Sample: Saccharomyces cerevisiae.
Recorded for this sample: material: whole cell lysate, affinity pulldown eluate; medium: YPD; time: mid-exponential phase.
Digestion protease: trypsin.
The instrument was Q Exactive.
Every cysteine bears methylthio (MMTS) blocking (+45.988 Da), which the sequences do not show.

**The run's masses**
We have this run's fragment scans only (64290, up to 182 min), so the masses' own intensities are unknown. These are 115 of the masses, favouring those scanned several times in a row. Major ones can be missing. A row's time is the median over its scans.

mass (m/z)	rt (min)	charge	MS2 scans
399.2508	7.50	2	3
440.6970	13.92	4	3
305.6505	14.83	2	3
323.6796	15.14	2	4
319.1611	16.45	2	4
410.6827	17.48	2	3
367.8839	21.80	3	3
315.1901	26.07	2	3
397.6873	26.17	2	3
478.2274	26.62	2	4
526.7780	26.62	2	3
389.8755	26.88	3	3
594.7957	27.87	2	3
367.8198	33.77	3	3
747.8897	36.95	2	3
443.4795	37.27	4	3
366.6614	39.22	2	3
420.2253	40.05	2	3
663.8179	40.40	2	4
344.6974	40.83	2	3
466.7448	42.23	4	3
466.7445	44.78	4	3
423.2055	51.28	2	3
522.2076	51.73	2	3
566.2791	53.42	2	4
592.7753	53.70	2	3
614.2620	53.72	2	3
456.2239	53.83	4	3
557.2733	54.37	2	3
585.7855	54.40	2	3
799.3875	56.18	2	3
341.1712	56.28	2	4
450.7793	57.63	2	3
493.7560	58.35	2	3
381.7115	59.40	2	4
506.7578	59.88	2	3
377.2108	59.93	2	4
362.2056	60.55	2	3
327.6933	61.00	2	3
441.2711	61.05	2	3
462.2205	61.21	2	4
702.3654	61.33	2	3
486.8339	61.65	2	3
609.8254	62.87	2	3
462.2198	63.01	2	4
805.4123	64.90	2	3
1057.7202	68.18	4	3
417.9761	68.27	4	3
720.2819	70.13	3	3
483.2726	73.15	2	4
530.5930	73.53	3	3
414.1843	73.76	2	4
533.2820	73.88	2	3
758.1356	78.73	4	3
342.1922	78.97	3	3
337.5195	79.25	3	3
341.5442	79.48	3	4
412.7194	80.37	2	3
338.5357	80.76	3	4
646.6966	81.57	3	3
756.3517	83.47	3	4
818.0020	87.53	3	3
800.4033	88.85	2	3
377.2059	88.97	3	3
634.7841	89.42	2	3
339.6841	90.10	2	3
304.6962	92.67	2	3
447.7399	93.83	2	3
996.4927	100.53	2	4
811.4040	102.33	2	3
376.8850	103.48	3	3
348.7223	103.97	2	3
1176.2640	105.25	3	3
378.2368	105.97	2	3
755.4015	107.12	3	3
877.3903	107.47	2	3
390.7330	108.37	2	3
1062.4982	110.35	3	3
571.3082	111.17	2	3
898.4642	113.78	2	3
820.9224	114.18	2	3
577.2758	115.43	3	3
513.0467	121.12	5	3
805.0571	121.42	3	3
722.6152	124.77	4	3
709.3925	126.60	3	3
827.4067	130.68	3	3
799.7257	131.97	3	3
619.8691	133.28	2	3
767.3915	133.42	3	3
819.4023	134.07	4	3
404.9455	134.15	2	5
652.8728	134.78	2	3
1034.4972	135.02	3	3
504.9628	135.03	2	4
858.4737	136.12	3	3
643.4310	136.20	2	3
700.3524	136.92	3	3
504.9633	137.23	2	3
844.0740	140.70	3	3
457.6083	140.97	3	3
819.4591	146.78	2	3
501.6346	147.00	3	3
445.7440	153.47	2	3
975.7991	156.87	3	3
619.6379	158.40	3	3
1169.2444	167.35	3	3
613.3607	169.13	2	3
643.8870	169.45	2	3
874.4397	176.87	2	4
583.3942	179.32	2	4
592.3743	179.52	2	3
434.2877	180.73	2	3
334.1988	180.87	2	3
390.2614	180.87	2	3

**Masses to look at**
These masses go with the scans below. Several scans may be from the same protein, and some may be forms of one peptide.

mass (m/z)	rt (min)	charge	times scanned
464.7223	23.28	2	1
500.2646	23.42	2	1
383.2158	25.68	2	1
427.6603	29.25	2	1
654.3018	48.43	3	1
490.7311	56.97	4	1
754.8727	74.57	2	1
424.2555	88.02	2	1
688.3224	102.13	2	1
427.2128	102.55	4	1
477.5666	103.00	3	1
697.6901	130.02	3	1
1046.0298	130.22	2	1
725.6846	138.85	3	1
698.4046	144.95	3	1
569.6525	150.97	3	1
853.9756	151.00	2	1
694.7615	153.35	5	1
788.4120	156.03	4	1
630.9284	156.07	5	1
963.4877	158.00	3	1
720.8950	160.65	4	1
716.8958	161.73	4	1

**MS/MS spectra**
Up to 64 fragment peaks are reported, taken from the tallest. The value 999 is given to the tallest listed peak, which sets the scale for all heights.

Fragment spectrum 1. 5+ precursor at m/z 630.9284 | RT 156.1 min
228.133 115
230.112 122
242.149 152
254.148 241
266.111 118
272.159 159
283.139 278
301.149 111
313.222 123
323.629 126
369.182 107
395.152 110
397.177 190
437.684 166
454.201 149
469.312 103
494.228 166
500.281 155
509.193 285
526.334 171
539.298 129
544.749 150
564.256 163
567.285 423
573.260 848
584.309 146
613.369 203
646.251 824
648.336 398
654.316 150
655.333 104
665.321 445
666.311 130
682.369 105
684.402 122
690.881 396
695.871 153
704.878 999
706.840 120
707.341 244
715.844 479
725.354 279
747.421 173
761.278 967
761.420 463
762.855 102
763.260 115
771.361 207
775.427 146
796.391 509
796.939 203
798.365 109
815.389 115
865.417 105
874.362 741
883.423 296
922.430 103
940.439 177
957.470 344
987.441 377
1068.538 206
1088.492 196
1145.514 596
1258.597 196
Possible sequences:
- STAHGISAASGKVGAIIAQTALGTLIDHNCAR (99%)
From: Inorganic phosphate transporter PHO84 (PHO84, P25297)
Peak annotations: 228.13: VGA internal, 230.11: QT internal, 242.15: GAI internal, 254.15: ISA-H2O internal, 272.16: ISA internal, 283.14: AQT-H2O internal, 301.15: AQT internal, 323.63: y(5)^2+, 395.15: y(3), 397.18: b(4), 437.68: y(7)^2+, 454.20: b(5), 494.23: y(8)^2+, 509.19: y(4), 544.75: y(9)^2+, 564.26: y(10)-H2O^2+, 567.29: b(6), 573.26: y(10)^2+, 584.31: b(13)^2+, 646.25: y(5), 648.34: b(15)^2+, 654.32: b(7), 665.32: y(12)^2+, 695.87: b(16)-H2O^2+, 704.88: b(16)^2+, 706.84: y(13)-H2O^2+, 707.34: b(8)-H2O, 715.84: y(13)^2+, 725.35: b(8), 761.28: y(6), 761.42: b(17)^2+, 771.36: y(14)-NH3^2+, 796.39: b(9), 796.94: b(18)^2+, 815.39: y(15)^2+, 865.42: b(10)-H2O, 874.36: y(7), 883.42: b(10), 922.43: b(11)-H2O, 940.44: b(11), 987.44: y(8), 1068.54: b(12), 1088.49: y(9), 1145.51: y(10), 1258.60: y(11)

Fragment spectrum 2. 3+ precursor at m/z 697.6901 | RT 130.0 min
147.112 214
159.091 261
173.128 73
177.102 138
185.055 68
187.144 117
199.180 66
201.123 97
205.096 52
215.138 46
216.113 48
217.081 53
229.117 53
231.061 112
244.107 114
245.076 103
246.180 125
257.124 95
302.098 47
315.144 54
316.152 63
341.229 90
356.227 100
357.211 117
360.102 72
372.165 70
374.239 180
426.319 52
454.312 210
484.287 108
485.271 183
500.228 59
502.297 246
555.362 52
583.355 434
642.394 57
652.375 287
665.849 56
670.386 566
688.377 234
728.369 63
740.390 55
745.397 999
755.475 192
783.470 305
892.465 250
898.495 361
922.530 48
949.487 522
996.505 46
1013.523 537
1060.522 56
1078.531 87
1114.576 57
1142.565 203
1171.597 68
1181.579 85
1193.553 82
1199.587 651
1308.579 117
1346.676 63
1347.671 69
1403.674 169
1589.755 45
Possible sequences:
- RLALESIDDEGFGWQQVK (99%)
From: Inorganic phosphate transporter PHO84 (PHO84, P25297)
Peak annotations: 147.11: y(1), 159.09: immonium W, 173.13: SI-CO internal, 177.10: GF-CO internal, 201.12: SI internal, 205.10: GF internal, 216.11: GW-CO internal, 217.08: ES internal, 229.12: ID internal, 231.06: DD internal, 244.11: GW internal, 245.08: DE internal, 246.18: y(2), 257.12: QQ internal, 302.10: DEG internal, 315.14: WQ internal, 316.15: SID internal, 341.23: b(3), 356.23: y(3)-H2O, 357.21: y(3)-NH3, 360.10: DDE internal, 372.17: GWQ internal, 374.24: y(3), 426.32: a(4), 454.31: b(4), 484.29: y(4)-H2O, 485.27: y(4)-NH3, 500.23: GWQQ internal, 502.30: y(4), 555.36: a(5), 583.36: b(5), 642.39: a(6), 652.38: b(6)-H2O, 670.39: b(6), 688.38: y(5), 728.37: y(6)-NH3, 745.40: y(6), 755.48: a(7), 783.47: b(7), 892.47: y(7), 898.50: b(8), 949.49: y(8), 996.51: b(9)-NH3, 1013.52: b(9), 1060.52: y(9)-H2O, 1078.53: y(9), 1114.58: a(10), 1142.57: b(10), 1171.60: a(11), 1181.58: b(11)-H2O, 1193.55: y(10), 1199.59: b(11), 1308.58: y(11), 1403.67: b(13), 1589.76: b(14)

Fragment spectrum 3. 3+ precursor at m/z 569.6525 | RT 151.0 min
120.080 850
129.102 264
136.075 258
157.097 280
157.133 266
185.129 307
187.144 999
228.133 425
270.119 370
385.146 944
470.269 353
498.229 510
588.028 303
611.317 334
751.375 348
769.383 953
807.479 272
Possible sequences:
- VGAIIAQTALGTLIDHN (90%)
From: Inorganic phosphate transporter PHO84 (PHO84, P25297)
Peak annotations: 129.10: a(2), 157.10: b(2), 157.13: AI-CO internal, 185.13: AI internal, 228.13: b(3), 270.12: y(2), 385.15: y(3), 498.23: y(4), 611.32: y(5), 751.38: y(7)-H2O, 769.38: y(7)

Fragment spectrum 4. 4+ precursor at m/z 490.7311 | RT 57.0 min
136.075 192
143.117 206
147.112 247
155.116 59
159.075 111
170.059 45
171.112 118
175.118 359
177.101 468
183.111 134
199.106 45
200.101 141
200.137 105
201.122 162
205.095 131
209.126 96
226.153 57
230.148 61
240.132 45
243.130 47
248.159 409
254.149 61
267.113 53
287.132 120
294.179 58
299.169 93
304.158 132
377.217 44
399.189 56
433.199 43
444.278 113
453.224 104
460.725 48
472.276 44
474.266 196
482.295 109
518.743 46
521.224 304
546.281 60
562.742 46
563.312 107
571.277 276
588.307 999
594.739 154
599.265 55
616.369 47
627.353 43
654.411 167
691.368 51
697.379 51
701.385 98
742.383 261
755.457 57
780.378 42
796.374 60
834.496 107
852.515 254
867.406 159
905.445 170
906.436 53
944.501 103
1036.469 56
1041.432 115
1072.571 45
Possible sequences:
- KIHDTSDEDM[Oxidation]AINGLER (99%)
From: Inorganic phosphate transporter PHO84 (PHO84, P25297)
Peak annotations: 175.12: y(1), 199.11: b(5)^3+, 209.13: y(3)^2+, 287.13: y(2)-NH3, 299.17: AIN internal, 304.16: y(2), 399.19: b(7)^2+, 474.27: y(4), 521.22: b(9)^2+, 571.28: y(5)-NH3, 588.31: y(5), 594.74: b(10)^2+, 701.39: y(6), 1041.43: b(9)
Another precursor seems to contribute: KPTPLPSLK, 2+, precursor 490.81. Ions: 147.11: y(1), 226.15: b(2), 444.28: y(4), 654.41: y(6), 755.46: y(7), 834.50: b(8), 852.52: y(8)

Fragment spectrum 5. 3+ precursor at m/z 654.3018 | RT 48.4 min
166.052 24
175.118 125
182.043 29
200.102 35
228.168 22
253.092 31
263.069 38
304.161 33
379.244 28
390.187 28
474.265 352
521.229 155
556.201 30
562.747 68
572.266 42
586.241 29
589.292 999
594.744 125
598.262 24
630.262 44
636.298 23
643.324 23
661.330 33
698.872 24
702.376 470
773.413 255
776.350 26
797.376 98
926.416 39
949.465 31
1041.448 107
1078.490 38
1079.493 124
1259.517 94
Against scan 4, this peptide measures about 0.99 Da heavier. Recurring here: that scan's b(9), b(9)^2+, b(10)^2+, y(1), y(2) and y(4). Shifted by that mass: scan 4's y(5) to 589.29, y(6) to 702.38.
Possible sequences:
- KIHDTSDEDM[Oxidation]AIN[Deamidated]GLER (99%)
From: Inorganic phosphate transporter PHO84 (PHO84, P25297)
Peak annotations: 175.12: y(1), 253.09: HD internal, 263.07: DM[Oxidation] internal, 304.16: y(2), 379.24: b(3), 390.19: b(7)-H2O^2+, 474.27: y(4), 521.23: b(9)^2+, 572.27: y(5)-NH3, 589.29: y(5), 594.74: b(10)^2+, 630.26: b(11)^2+, 702.38: y(6), 773.41: y(7), 797.38: b(7), 926.42: b(8), 1041.45: b(9), 1259.52: b(11)

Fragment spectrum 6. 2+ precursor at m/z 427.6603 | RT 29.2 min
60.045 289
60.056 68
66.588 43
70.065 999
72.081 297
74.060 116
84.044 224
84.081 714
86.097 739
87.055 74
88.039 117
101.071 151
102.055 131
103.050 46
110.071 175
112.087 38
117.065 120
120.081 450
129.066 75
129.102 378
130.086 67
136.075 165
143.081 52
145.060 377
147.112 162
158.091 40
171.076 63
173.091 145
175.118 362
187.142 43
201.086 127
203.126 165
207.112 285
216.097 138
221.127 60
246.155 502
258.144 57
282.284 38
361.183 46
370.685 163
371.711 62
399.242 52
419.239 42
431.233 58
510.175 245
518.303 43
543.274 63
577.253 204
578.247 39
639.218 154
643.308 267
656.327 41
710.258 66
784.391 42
Possible sequences:
- SGAECDAR (99%)
From: Inorganic phosphate transporter PHO84 (PHO84, P25297)
Peak annotations: 60.05: a(1), 84.04: immonium E-H2O, 88.04: immonium D, 102.06: immonium E, 112.09: immonium R-NH3, 117.07: a(2), 145.06: b(2), 158.09: y(1)-NH3, 175.12: y(1), 216.10: b(3), 246.16: y(2), 361.18: y(3), 510.18: y(4), 639.22: y(5), 710.26: y(6)

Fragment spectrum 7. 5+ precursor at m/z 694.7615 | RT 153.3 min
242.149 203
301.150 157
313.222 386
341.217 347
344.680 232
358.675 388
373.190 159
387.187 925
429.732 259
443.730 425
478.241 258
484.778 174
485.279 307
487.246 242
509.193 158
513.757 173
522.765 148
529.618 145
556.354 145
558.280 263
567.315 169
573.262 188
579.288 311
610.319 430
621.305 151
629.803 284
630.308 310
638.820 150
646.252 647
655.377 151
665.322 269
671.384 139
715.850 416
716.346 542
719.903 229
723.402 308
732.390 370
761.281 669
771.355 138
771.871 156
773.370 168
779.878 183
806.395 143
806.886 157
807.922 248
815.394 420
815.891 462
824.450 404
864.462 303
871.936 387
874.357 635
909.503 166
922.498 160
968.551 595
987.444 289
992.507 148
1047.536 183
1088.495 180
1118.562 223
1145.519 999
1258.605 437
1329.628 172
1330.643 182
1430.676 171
Compared with scan 1, this peptide measures about 319.17 Da heavier. Shared peaks include that scan's y(8), y(9), y(10), y(10)^2+, y(11), y(12)^2+, y(13)^2+ and y(15)^2+. Shifted by that mass, divided by the ion's charge: that scan's b(4) to 716.35 (b(6) here), b(5) to 773.37 (b(7) here), b(15)^2+ to 807.92 (b(17)^2+ here), b(16)^2+ to 864.46 (b(18)^2+ here).
Possible sequences:
- YRSTAHGISAASGKVGAIIAQTALGTLIDHNCAR (99%)
From: Inorganic phosphate transporter PHO84 (PHO84, P25297)
Peak annotations: 242.15: GAI internal, 301.15: AQT internal, 341.22: VGAI internal, 358.68: b(6)^2+, 387.19: b(7)^2+, 443.73: b(8)^2+, 478.24: b(9)-H2O^2+, 487.25: b(9)^2+, 509.19: y(4), 513.76: b(10)-H2O^2+, 522.77: b(10)^2+, 558.28: b(11)^2+, 573.26: y(10)^2+, 579.29: b(5), 621.31: b(13)-H2O^2+, 629.80: y(11)^2+, 630.31: b(13)^2+, 646.25: y(5), 665.32: y(12)^2+, 715.85: y(13)^2+, 716.35: b(6), 761.28: y(6), 771.36: y(14)-NH3^2+, 773.37: b(7), 779.88: y(14)^2+, 806.40: y(15)-H2O^2+, 806.89: y(15)-NH3^2+, 807.92: b(17)^2+, 815.39: y(15)^2+, 815.89: y(15)^2+ isotope, 864.46: b(18)^2+, 871.94: y(16)^2+, 874.36: y(7), 987.44: y(8), 992.51: y(19)^2+, 1088.50: y(9), 1145.52: y(10), 1258.61: y(11), 1329.63: y(12), 1330.64: y(12) isotope, 1430.68: y(13)

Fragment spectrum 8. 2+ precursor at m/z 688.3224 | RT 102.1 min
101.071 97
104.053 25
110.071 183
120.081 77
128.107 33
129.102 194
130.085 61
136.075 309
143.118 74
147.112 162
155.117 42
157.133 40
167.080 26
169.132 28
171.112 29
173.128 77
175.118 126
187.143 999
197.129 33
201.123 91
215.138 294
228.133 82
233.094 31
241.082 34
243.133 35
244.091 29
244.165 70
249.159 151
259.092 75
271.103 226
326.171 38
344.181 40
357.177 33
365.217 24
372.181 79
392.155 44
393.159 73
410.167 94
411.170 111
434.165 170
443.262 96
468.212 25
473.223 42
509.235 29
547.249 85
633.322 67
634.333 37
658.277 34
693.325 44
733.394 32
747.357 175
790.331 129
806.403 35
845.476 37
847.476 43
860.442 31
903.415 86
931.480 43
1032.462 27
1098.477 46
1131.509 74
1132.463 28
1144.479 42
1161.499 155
Possible sequences:
- TLEEINELYHD (99%)
From: Inorganic phosphate transporter PHO84 (PHO84, P25297)
Peak annotations: 110.07: immonium H, 136.08: immonium Y, 187.14: a(2), 197.13: b(2)-H2O, 215.14: b(2), 228.13: IN internal, 241.08: EE-H2O internal, 243.13: LE internal, 244.09: NE internal, 259.09: EE internal, 271.10: y(2), 326.17: b(3)-H2O, 344.18: b(3), 357.18: EIN internal, 434.17: y(3), 473.22: b(4), 547.25: y(4), 658.28: y(5)-H2O, 790.33: y(6), 903.42: y(7), 1032.46: y(8), 1144.48: y(9)-NH3, 1161.50: y(9)

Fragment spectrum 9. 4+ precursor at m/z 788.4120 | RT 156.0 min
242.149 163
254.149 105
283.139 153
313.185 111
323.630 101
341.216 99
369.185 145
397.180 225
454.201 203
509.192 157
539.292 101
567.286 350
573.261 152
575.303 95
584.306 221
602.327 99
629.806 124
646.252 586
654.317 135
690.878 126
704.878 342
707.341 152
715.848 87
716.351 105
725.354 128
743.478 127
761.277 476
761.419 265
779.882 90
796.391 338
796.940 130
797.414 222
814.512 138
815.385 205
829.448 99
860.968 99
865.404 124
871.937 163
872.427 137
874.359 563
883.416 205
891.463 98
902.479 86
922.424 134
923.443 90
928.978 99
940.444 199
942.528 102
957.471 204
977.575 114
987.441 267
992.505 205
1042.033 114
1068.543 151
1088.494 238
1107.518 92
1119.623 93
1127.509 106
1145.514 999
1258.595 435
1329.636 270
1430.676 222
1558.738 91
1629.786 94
Same neutral mass as scan 1, at another charge and at about the same time. Shared peaks include that scan's y(7), y(8), y(9), y(10), y(10)^2+, y(11), y(13)^2+ and y(15)^2+.
Possible sequences:
- STAHGISAASGKVGAIIAQTALGTLIDHNCAR (99%)
From: Inorganic phosphate transporter PHO84 (PHO84, P25297)
Peak annotations: 242.15: GAI internal, 313.19: IAQ internal, 323.63: y(5)^2+, 341.22: VGAI internal, 369.19: a(4), 397.18: b(4), 454.20: b(5), 509.19: y(4), 539.29: a(6), 567.29: b(6), 573.26: y(10)^2+, 575.30: b(13)-H2O^2+, 584.31: b(13)^2+, 629.81: y(11)^2+, 646.25: y(5), 654.32: b(7), 704.88: b(16)^2+, 707.34: b(8)-H2O, 715.85: y(13)^2+, 716.35: y(13)^2+ isotope, 725.35: b(8), 761.28: y(6), 761.42: b(17)^2+, 779.88: y(14)^2+, 796.39: b(9), 796.94: b(18)^2+, 815.39: y(15)^2+, 860.97: b(19)^2+, 865.40: b(10)-H2O, 871.94: y(16)^2+, 874.36: y(7), 883.42: b(10), 902.48: b(20)-H2O^2+, 922.42: b(11)-H2O, 940.44: b(11), 987.44: y(8), 992.51: y(19)^2+, 1042.03: y(20)^2+, 1068.54: b(12), 1088.49: y(9), 1127.51: y(10)-H2O, 1145.51: y(10), 1258.60: y(11), 1329.64: y(12), 1430.68: y(13), 1558.74: y(14), 1629.79: y(15)

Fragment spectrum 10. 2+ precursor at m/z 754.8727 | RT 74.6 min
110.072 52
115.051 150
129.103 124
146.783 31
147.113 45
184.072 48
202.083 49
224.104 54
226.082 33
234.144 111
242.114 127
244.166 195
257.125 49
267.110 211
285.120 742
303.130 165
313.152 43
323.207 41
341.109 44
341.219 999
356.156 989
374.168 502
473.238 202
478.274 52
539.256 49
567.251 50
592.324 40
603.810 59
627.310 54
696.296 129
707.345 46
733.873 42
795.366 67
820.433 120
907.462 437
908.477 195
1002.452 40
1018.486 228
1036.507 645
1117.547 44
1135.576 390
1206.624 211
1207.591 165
Possible sequences:
- [Carbamyl]-ASTAVESLDNHPPK (90%)
From: Inorganic phosphate transporter PHO84 (PHO84, P25297)
Peak annotations: 110.07: immonium H, 115.05: b(1), 129.10: y(1)-H2O, 147.11: y(1), 184.07: b(2)-H2O, 202.08: b(2), 244.17: y(2), 285.12: b(3)-H2O, 303.13: b(3), 323.21: y(3)-H2O, 341.22: y(3), 356.16: b(4)-H2O, 374.17: b(4), 473.24: b(5), 478.27: y(4), 592.32: y(5), 603.81: y(11)^2+, 707.35: y(6), 820.43: y(7), 907.46: y(8), 1036.51: y(9), 1135.58: y(10), 1206.62: y(11)

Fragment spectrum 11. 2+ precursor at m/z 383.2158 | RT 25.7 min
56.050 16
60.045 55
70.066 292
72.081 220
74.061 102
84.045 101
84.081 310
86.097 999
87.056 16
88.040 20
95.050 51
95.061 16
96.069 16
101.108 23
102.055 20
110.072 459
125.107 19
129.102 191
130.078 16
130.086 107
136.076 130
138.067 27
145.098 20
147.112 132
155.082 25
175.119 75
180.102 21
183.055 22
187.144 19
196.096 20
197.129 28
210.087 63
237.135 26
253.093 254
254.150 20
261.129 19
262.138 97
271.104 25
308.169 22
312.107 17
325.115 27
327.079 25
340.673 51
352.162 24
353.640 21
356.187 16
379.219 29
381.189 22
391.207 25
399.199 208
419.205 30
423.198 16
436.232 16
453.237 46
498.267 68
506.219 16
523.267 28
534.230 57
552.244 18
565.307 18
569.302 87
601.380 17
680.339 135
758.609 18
Possible sequences: not identified

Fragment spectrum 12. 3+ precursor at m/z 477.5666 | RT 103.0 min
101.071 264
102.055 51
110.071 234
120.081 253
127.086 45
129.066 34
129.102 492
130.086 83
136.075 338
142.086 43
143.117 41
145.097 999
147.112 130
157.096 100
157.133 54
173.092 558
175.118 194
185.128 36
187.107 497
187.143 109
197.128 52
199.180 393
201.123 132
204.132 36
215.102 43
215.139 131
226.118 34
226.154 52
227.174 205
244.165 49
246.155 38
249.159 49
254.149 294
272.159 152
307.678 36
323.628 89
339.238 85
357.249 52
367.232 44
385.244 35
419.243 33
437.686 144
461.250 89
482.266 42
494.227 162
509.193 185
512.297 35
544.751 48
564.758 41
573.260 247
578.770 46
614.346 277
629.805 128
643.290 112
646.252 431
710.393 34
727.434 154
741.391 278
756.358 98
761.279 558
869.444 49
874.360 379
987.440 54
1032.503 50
Against scan 1, the neutral mass is about 1719.93 Da lighter. Shared peaks include that scan's y(5)^2+, y(6), y(7), y(7)^2+, y(8), y(8)^2+, y(9)^2+ and y(10)^2+.
Possible sequences:
- TALGTLIDHNCAR (99%)
From: Inorganic phosphate transporter PHO84 (PHO84, P25297)
Peak annotations: 110.07: immonium H, 145.10: a(2), 157.13: AL-CO internal, 173.09: b(2), 175.12: y(1), 185.13: AL internal, 187.14: TL-CO internal, 197.13: TL-H2O internal, 199.18: LI-CO internal, 215.14: TL internal, 227.17: LI internal, 246.16: y(2), 254.15: LGT-H2O internal, 272.16: LGT internal, 323.63: y(5)^2+, 385.24: LGTL internal, 437.69: y(7)^2+, 494.23: y(8)^2+, 509.19: y(4), 544.75: y(9)^2+, 573.26: y(10)^2+, 629.81: y(11)^2+, 646.25: y(5), 761.28: y(6), 874.36: y(7), 987.44: y(8)

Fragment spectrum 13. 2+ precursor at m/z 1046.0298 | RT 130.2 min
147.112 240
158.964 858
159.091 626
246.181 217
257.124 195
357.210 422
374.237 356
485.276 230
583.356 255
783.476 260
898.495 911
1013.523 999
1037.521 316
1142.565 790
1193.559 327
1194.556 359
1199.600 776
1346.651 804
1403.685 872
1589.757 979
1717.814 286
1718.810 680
The same neutral mass as scan 2, in a different charge state and at about the same time. Shared peaks include scan 2's b(10), b(11), b(13), b(14), y(1), y(2), y(3) and y(10).
Possible sequences:
- RLALESIDDEGFGWQQVK (99%)
From: Inorganic phosphate transporter PHO84 (PHO84, P25297)
Peak annotations: 147.11: y(1), 159.09: immonium W, 246.18: y(2), 257.12: QQ internal, 357.21: y(3)-NH3, 374.24: y(3), 485.28: y(4)-NH3, 583.36: b(5), 783.48: b(7), 898.50: b(8), 1013.52: b(9), 1037.52: precursor-NH3^2+, 1142.57: b(10), 1193.56: y(10), 1194.56: y(10) isotope, 1199.60: b(11), 1346.65: b(12), 1403.69: b(13), 1589.76: b(14), 1717.81: b(15)

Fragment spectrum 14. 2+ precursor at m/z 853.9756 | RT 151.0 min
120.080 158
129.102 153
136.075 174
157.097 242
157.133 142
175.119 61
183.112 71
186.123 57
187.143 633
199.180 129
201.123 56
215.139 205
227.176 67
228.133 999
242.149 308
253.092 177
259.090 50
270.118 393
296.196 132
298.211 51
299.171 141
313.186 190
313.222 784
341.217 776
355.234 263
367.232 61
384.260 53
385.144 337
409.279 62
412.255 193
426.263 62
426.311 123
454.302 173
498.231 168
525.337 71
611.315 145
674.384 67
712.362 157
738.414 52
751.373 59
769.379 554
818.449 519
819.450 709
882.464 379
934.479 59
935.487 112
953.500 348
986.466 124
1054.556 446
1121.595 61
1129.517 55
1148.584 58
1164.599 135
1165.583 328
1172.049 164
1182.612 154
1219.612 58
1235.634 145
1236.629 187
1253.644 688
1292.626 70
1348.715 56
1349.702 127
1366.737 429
The same neutral mass as scan 3, at another charge and at about the same time. Recurring here: scan 3's b(2), b(3), y(2), y(3), y(4), y(5) and y(7).
Possible sequences:
- VGAIIAQTALGTLIDHN (99%)
From: Inorganic phosphate transporter PHO84 (PHO84, P25297)
Peak annotations: 129.10: a(2), 157.10: b(2), 187.14: TL-CO internal, 199.18: II-CO internal, 215.14: TL internal, 227.18: II internal, 228.13: b(3), 242.15: GAI internal, 253.09: y(2)-NH3, 270.12: y(2), 298.21: AII internal, 313.19: IAQ internal, 313.22: a(4), 341.22: b(4), 355.23: GAII internal, 385.14: y(3), 454.30: b(5), 498.23: y(4), 525.34: b(6), 611.32: y(5), 712.36: y(6), 751.37: y(7)-H2O, 769.38: y(7), 882.46: y(8), 935.49: y(9)-H2O, 953.50: y(9), 1054.56: y(10), 1164.60: y(11)-H2O, 1165.58: y(11)-NH3, 1182.61: y(11), 1235.63: y(12)-H2O, 1236.63: y(12)-NH3, 1253.64: y(12), 1348.72: y(13)-H2O, 1349.70: y(13)-NH3, 1366.74: y(13)

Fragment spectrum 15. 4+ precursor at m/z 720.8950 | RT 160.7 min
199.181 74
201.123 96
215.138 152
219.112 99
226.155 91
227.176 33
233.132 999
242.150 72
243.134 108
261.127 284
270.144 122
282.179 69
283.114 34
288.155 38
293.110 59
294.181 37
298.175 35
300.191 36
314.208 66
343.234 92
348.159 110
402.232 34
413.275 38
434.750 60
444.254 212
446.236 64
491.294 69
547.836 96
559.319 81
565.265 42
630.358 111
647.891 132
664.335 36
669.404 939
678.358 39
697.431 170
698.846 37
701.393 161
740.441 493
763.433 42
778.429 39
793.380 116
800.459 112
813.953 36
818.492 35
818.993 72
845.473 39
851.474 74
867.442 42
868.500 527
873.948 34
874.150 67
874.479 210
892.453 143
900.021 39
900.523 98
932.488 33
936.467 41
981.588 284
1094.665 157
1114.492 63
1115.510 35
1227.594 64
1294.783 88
Possible sequences:
- M[Oxidation]ISSLFDSGKYEIVSLLLQAPKPTAR (99%)
From: AP-3 complex subunit beta (APL6, P46682)
Peak annotations: 199.18: LL-CO internal, 201.12: IS internal, 215.14: EI-CO internal, 226.16: PK internal, 227.18: LL internal, 233.13: a(2), 242.15: LQ internal, 243.13: EI internal, 261.13: b(2), 270.14: PTA internal, 282.18: IVS-H2O internal, 288.16: ISS internal, 293.11: YE internal, 300.19: IVS internal, 314.21: SLL internal, 348.16: b(3), 413.28: IVSL internal, 434.75: y(8)^2+, 444.25: y(4), 491.29: y(9)^2+, 547.84: y(10)^2+, 647.89: y(12)^2+, 669.40: y(6), 697.43: y(13)^2+, 740.44: y(7), 778.43: y(21)^3+, 818.49: y(15)^2+, 851.47: y(8)-NH3, 868.50: y(8), 874.15: y(24)^3+, 900.02: y(16)^2+, 981.59: y(9), 1094.67: y(10), 1294.78: y(12)

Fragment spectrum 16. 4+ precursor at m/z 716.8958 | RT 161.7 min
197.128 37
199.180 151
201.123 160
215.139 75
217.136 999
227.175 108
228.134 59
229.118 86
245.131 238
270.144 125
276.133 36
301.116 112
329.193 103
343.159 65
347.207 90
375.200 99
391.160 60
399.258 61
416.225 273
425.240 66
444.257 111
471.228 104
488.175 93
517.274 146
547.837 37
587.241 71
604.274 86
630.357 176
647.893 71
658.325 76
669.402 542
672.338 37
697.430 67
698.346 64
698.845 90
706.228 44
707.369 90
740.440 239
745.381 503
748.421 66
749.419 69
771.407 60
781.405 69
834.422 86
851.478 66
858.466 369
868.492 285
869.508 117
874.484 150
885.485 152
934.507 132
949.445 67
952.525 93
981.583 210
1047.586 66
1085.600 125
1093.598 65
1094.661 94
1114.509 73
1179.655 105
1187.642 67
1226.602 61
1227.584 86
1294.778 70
Compared with scan 15, the neutral mass is about 16.00 Da lighter. Recurring here: scan 15's y(7), y(8), y(9), y(10), y(10)^2+, y(12), y(12)^2+ and y(13)^2+. Moved by the same mass: scan 15's b(2) to 245.13.
Possible sequences:
- MISSLFDSGKYEIVSLLLQAPKPTAR (90%)
From: AP-3 complex subunit beta (APL6, P46682)
Peak annotations: 217.14: a(2), 245.13: b(2), 270.14: PTA internal, 329.19: y(3)-H2O, 347.21: y(3), 444.26: y(4), 547.84: y(10)^2+, 647.89: y(12)^2+, 669.40: y(6), 697.43: y(13)^2+, 740.44: y(7), 851.48: y(8)-NH3, 868.49: y(8), 981.58: y(9), 1093.60: y(20)^2+, 1094.66: y(10), 1294.78: y(12)

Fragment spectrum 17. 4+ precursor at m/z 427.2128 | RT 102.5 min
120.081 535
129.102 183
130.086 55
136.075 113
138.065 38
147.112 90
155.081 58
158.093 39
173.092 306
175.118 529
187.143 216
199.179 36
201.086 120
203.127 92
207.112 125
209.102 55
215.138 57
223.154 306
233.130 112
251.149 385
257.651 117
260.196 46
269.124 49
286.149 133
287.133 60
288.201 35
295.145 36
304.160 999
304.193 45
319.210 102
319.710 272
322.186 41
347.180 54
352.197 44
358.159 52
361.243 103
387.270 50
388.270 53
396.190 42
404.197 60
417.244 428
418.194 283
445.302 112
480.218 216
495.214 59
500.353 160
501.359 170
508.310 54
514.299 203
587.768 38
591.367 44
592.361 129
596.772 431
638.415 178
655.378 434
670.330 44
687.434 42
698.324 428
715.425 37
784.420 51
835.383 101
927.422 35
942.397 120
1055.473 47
Possible sequences:
- HLNDFAHIEDPLER (99%)
From: Inorganic phosphate transporter PHO84 (PHO84, P25297)
Peak annotations: 120.08: immonium F, 158.09: y(1)-NH3, 175.12: y(1), 209.10: AH internal, 223.15: a(2), 251.15: b(2), 257.65: y(4)^2+, 286.15: y(2)-H2O, 287.13: y(2)-NH3, 304.16: y(2), 322.19: AHI internal, 347.18: b(3)-H2O, 358.16: IED internal, 417.24: y(3), 418.19: b(7)^2+, 480.22: b(4), 495.21: HIED internal, 514.30: y(4), 587.77: b(10)-H2O^2+, 596.77: b(10)^2+, 670.33: a(6), 698.32: b(6), 835.38: b(7)

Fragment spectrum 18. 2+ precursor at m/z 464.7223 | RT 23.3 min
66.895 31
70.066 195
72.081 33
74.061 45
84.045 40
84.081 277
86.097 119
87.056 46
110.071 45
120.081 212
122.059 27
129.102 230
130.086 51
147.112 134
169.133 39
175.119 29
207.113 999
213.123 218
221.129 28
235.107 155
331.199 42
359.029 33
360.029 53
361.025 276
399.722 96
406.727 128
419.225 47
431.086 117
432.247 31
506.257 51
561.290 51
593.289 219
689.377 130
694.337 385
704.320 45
Possible sequences:
- SFTSSSNAK (99%)
From: AP-3 complex subunit beta (APL6, P46682)
Peak annotations: 74.06: immonium T, 84.08: immonium K-NH3, 87.06: immonium N, 120.08: immonium F, 129.10: y(1)-H2O, 130.09: y(1)-NH3, 147.11: y(1), 207.11: a(2), 235.11: b(2), 419.23: y(4), 506.26: y(5), 593.29: y(6), 694.34: y(7)

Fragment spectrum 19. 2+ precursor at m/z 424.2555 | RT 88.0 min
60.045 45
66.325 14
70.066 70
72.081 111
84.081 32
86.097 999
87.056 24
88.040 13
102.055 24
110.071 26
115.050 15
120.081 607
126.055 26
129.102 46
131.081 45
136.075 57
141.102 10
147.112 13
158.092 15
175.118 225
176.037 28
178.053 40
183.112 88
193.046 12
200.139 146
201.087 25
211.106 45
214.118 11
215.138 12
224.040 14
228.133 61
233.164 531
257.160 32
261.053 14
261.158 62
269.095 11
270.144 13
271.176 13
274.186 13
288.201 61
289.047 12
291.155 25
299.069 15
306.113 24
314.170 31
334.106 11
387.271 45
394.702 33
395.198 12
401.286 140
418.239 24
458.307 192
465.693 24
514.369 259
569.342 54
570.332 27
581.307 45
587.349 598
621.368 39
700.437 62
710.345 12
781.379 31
Possible sequences:
- FIEALVR (99%)
From: AP-3 complex subunit beta (APL6, P46682)
Peak annotations: 72.08: immonium V, 86.10: immonium L/I, 102.06: immonium E, 120.08: immonium F, 158.09: y(1)-NH3, 175.12: y(1), 201.09: EA internal, 233.16: a(2), 257.16: y(2)-NH3, 261.16: b(2), 274.19: y(2), 314.17: IEA internal, 387.27: y(3), 458.31: y(4), 569.34: y(5)-H2O, 587.35: y(5), 700.44: y(6)

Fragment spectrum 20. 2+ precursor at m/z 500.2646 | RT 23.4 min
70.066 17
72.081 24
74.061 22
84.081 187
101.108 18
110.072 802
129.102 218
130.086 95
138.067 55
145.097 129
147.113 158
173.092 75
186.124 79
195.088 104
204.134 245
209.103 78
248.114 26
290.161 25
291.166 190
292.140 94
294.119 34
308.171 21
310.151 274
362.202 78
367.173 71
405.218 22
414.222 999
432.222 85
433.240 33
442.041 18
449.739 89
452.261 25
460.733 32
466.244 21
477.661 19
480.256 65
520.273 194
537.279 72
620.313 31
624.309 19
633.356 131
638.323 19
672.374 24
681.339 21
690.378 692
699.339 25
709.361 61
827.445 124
Possible sequences:
- TAHGISAASGK (99%)
From: Inorganic phosphate transporter PHO84 (PHO84, P25297)
Peak annotations: 74.06: a(1), 84.08: immonium K-NH3, 101.11: immonium K, 110.07: immonium H, 129.10: y(1)-H2O, 130.09: y(1)-NH3, 145.10: a(2), 147.11: y(1), 173.09: b(2), 186.12: y(2)-H2O, 195.09: HG internal, 204.13: y(2), 209.10: AH internal, 291.17: y(3), 292.14: b(3)-H2O, 308.17: HGI internal, 310.15: b(3), 362.20: y(4), 367.17: b(4), 405.22: y(9)-H2O^2+, 414.22: y(9)^2+, 433.24: y(5), 449.74: y(10)^2+, 452.26: a(5), 480.26: b(5), 520.27: y(6), 620.31: b(7)-H2O, 633.36: y(7), 638.32: b(7), 672.37: y(8)-H2O, 690.38: y(8), 709.36: b(8)

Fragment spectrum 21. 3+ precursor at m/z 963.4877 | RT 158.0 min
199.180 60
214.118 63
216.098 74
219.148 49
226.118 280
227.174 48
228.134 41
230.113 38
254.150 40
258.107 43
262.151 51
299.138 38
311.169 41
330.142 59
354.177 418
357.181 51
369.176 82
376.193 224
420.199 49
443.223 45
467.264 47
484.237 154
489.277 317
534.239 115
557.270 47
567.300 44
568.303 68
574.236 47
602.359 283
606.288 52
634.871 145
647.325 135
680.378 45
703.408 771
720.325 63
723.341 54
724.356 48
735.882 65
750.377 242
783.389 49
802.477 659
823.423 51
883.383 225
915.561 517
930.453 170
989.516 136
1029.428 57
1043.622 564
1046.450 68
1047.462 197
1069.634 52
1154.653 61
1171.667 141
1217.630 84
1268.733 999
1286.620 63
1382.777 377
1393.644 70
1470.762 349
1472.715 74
Possible sequences:
- LGESSYTYYSQNINPQQLVTLLNSR (90%)
From: AP-3 complex subunit beta (APL6, P46682)
Peak annotations: 199.18: LL-CO internal, 216.10: SQ internal, 226.12: PQ internal, 227.17: LL internal, 228.13: NI internal, 262.15: y(2), 330.14: SQN internal, 354.18: PQQ internal, 369.18: b(4)-H2O, 376.19: y(3), 443.22: SQNI internal, 467.26: PQQL internal, 489.28: y(4), 602.36: y(5), 634.87: y(11)^2+, 703.41: y(6), 720.33: b(7)-H2O, 802.48: y(7), 883.38: b(8)-H2O, 915.56: y(8), 1043.62: y(9), 1046.45: b(9)-H2O, 1154.65: y(10)-NH3, 1171.67: y(10), 1268.73: y(11), 1286.62: y(22)-NH3^2+, 1382.78: y(12)

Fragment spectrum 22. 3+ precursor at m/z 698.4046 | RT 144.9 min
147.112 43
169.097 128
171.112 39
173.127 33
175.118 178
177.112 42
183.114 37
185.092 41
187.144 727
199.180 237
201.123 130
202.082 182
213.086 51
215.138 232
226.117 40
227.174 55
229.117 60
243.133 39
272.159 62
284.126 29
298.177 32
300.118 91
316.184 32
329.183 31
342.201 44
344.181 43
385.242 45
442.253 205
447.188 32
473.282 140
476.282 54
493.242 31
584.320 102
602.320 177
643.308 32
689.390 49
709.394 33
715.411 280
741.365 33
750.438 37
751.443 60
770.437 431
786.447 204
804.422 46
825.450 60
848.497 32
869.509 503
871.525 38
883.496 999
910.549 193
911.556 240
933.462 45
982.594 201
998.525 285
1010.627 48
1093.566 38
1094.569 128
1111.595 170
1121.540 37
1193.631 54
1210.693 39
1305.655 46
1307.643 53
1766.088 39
Possible sequences:
- KLVNESVVILDPALENALR (99%)
From: mRNA export factor GLE1 (GLE1, Q12315)
Peak annotations: 169.10: PA internal, 175.12: y(1), 185.09: DP-CO internal, 199.18: IL-CO internal, 201.12: LD-CO internal, 213.09: DP internal, 215.14: LE-CO internal, 227.17: IL internal, 229.12: LD internal, 243.13: LE internal, 284.13: DPA internal, 342.20: ILD internal, 442.25: y(8)^2+, 473.28: y(4), 584.32: y(5)-H2O, 602.32: y(5), 715.41: y(6), 770.44: b(7), 786.45: y(7), 869.51: b(8), 883.50: y(8), 982.59: b(9), 998.53: y(9), 1094.57: y(10)-NH3, 1111.60: y(10), 1210.69: b(11)

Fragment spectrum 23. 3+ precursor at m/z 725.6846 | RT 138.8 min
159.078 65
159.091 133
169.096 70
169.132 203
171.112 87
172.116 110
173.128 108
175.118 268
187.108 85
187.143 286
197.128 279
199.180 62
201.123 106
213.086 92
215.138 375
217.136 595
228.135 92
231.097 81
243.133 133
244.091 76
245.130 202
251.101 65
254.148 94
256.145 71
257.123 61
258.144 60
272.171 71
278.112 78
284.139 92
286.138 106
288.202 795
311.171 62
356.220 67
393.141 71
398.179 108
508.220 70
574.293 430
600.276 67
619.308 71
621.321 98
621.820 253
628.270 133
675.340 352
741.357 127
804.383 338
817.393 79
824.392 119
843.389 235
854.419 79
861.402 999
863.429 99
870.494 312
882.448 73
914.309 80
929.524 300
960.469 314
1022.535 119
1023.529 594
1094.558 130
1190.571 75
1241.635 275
Possible sequences:
- MLPWNTEITEVGETGNDIR (99%)
From: AP-3 complex subunit beta (APL6, P46682)
Peak annotations: 159.09: immonium W, 175.12: y(1), 187.14: IT-CO internal, 197.13: IT-H2O internal, 213.09: TE-H2O internal, 215.14: IT internal, 217.14: a(2), 231.10: TE internal, 243.13: EI internal, 245.13: b(2), 256.15: PW-CO internal, 284.14: PW internal, 286.14: EVG internal, 288.20: y(2), 398.18: PWN internal, 574.29: y(5), 628.27: PWNTE internal, 675.34: y(6), 741.36: PWNTEI internal, 804.38: y(7), 824.39: y(15)^2+, 843.39: y(8)-H2O, 861.40: y(8), 960.47: y(9), 1190.57: y(11)

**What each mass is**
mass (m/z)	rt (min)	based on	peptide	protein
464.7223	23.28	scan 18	SFTSSSNAK	APL6
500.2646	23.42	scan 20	TAHGISAASGK	PHO84
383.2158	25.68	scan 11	unknown	-
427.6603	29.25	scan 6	SGAECDAR	PHO84
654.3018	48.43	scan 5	KIHDTSDEDM[Oxidation]AIN[Deamidated]GLER	PHO84
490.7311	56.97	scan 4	KIHDTSDEDM[Oxidation]AINGLER	PHO84
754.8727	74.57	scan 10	[Carbamyl]-ASTAVESLDNHPPK	PHO84
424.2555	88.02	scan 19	FIEALVR	APL6
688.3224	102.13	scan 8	TLEEINELYHD	PHO84
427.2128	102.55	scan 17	HLNDFAHIEDPLER	PHO84
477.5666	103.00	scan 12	TALGTLIDHNCAR	PHO84
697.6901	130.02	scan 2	RLALESIDDEGFGWQQVK	PHO84
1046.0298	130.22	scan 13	RLALESIDDEGFGWQQVK	PHO84
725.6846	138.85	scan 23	MLPWNTEITEVGETGNDIR	APL6
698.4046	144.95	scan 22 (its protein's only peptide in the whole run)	KLVNESVVILDPALENALR	GLE1 (rests on one peptide)
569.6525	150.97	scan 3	VGAIIAQTALGTLIDHN	PHO84
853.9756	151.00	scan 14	VGAIIAQTALGTLIDHN	PHO84
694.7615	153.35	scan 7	YRSTAHGISAASGKVGAIIAQTALGTLIDHNCAR	PHO84
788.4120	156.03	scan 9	STAHGISAASGKVGAIIAQTALGTLIDHNCAR	PHO84
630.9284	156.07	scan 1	STAHGISAASGKVGAIIAQTALGTLIDHNCAR	PHO84
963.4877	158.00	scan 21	LGESSYTYYSQNINPQQLVTLLNSR	APL6
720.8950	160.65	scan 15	M[Oxidation]ISSLFDSGKYEIVSLLLQAPKPTAR	APL6
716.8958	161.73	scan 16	MISSLFDSGKYEIVSLLLQAPKPTAR	APL6

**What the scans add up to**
- Scans 1, 2, 3, 4, 5, 6, 7, 8, 9, 10, 12, 13, 14, 17 and 20: 11 peptides of Inorganic phosphate transporter PHO84 (PHO84, P25297). These scans cover residues 32-45, 47-64, 233-240, 298-328, 479-512 and 549-559 of its 587 residues.
- Scans 15, 16, 18, 19, 21 and 23: 5 peptides of AP-3 complex subunit beta (APL6, P46682). These scans cover residues 30-54, 339-345, 613-638, 661-679 and 707-715 of its 809 residues.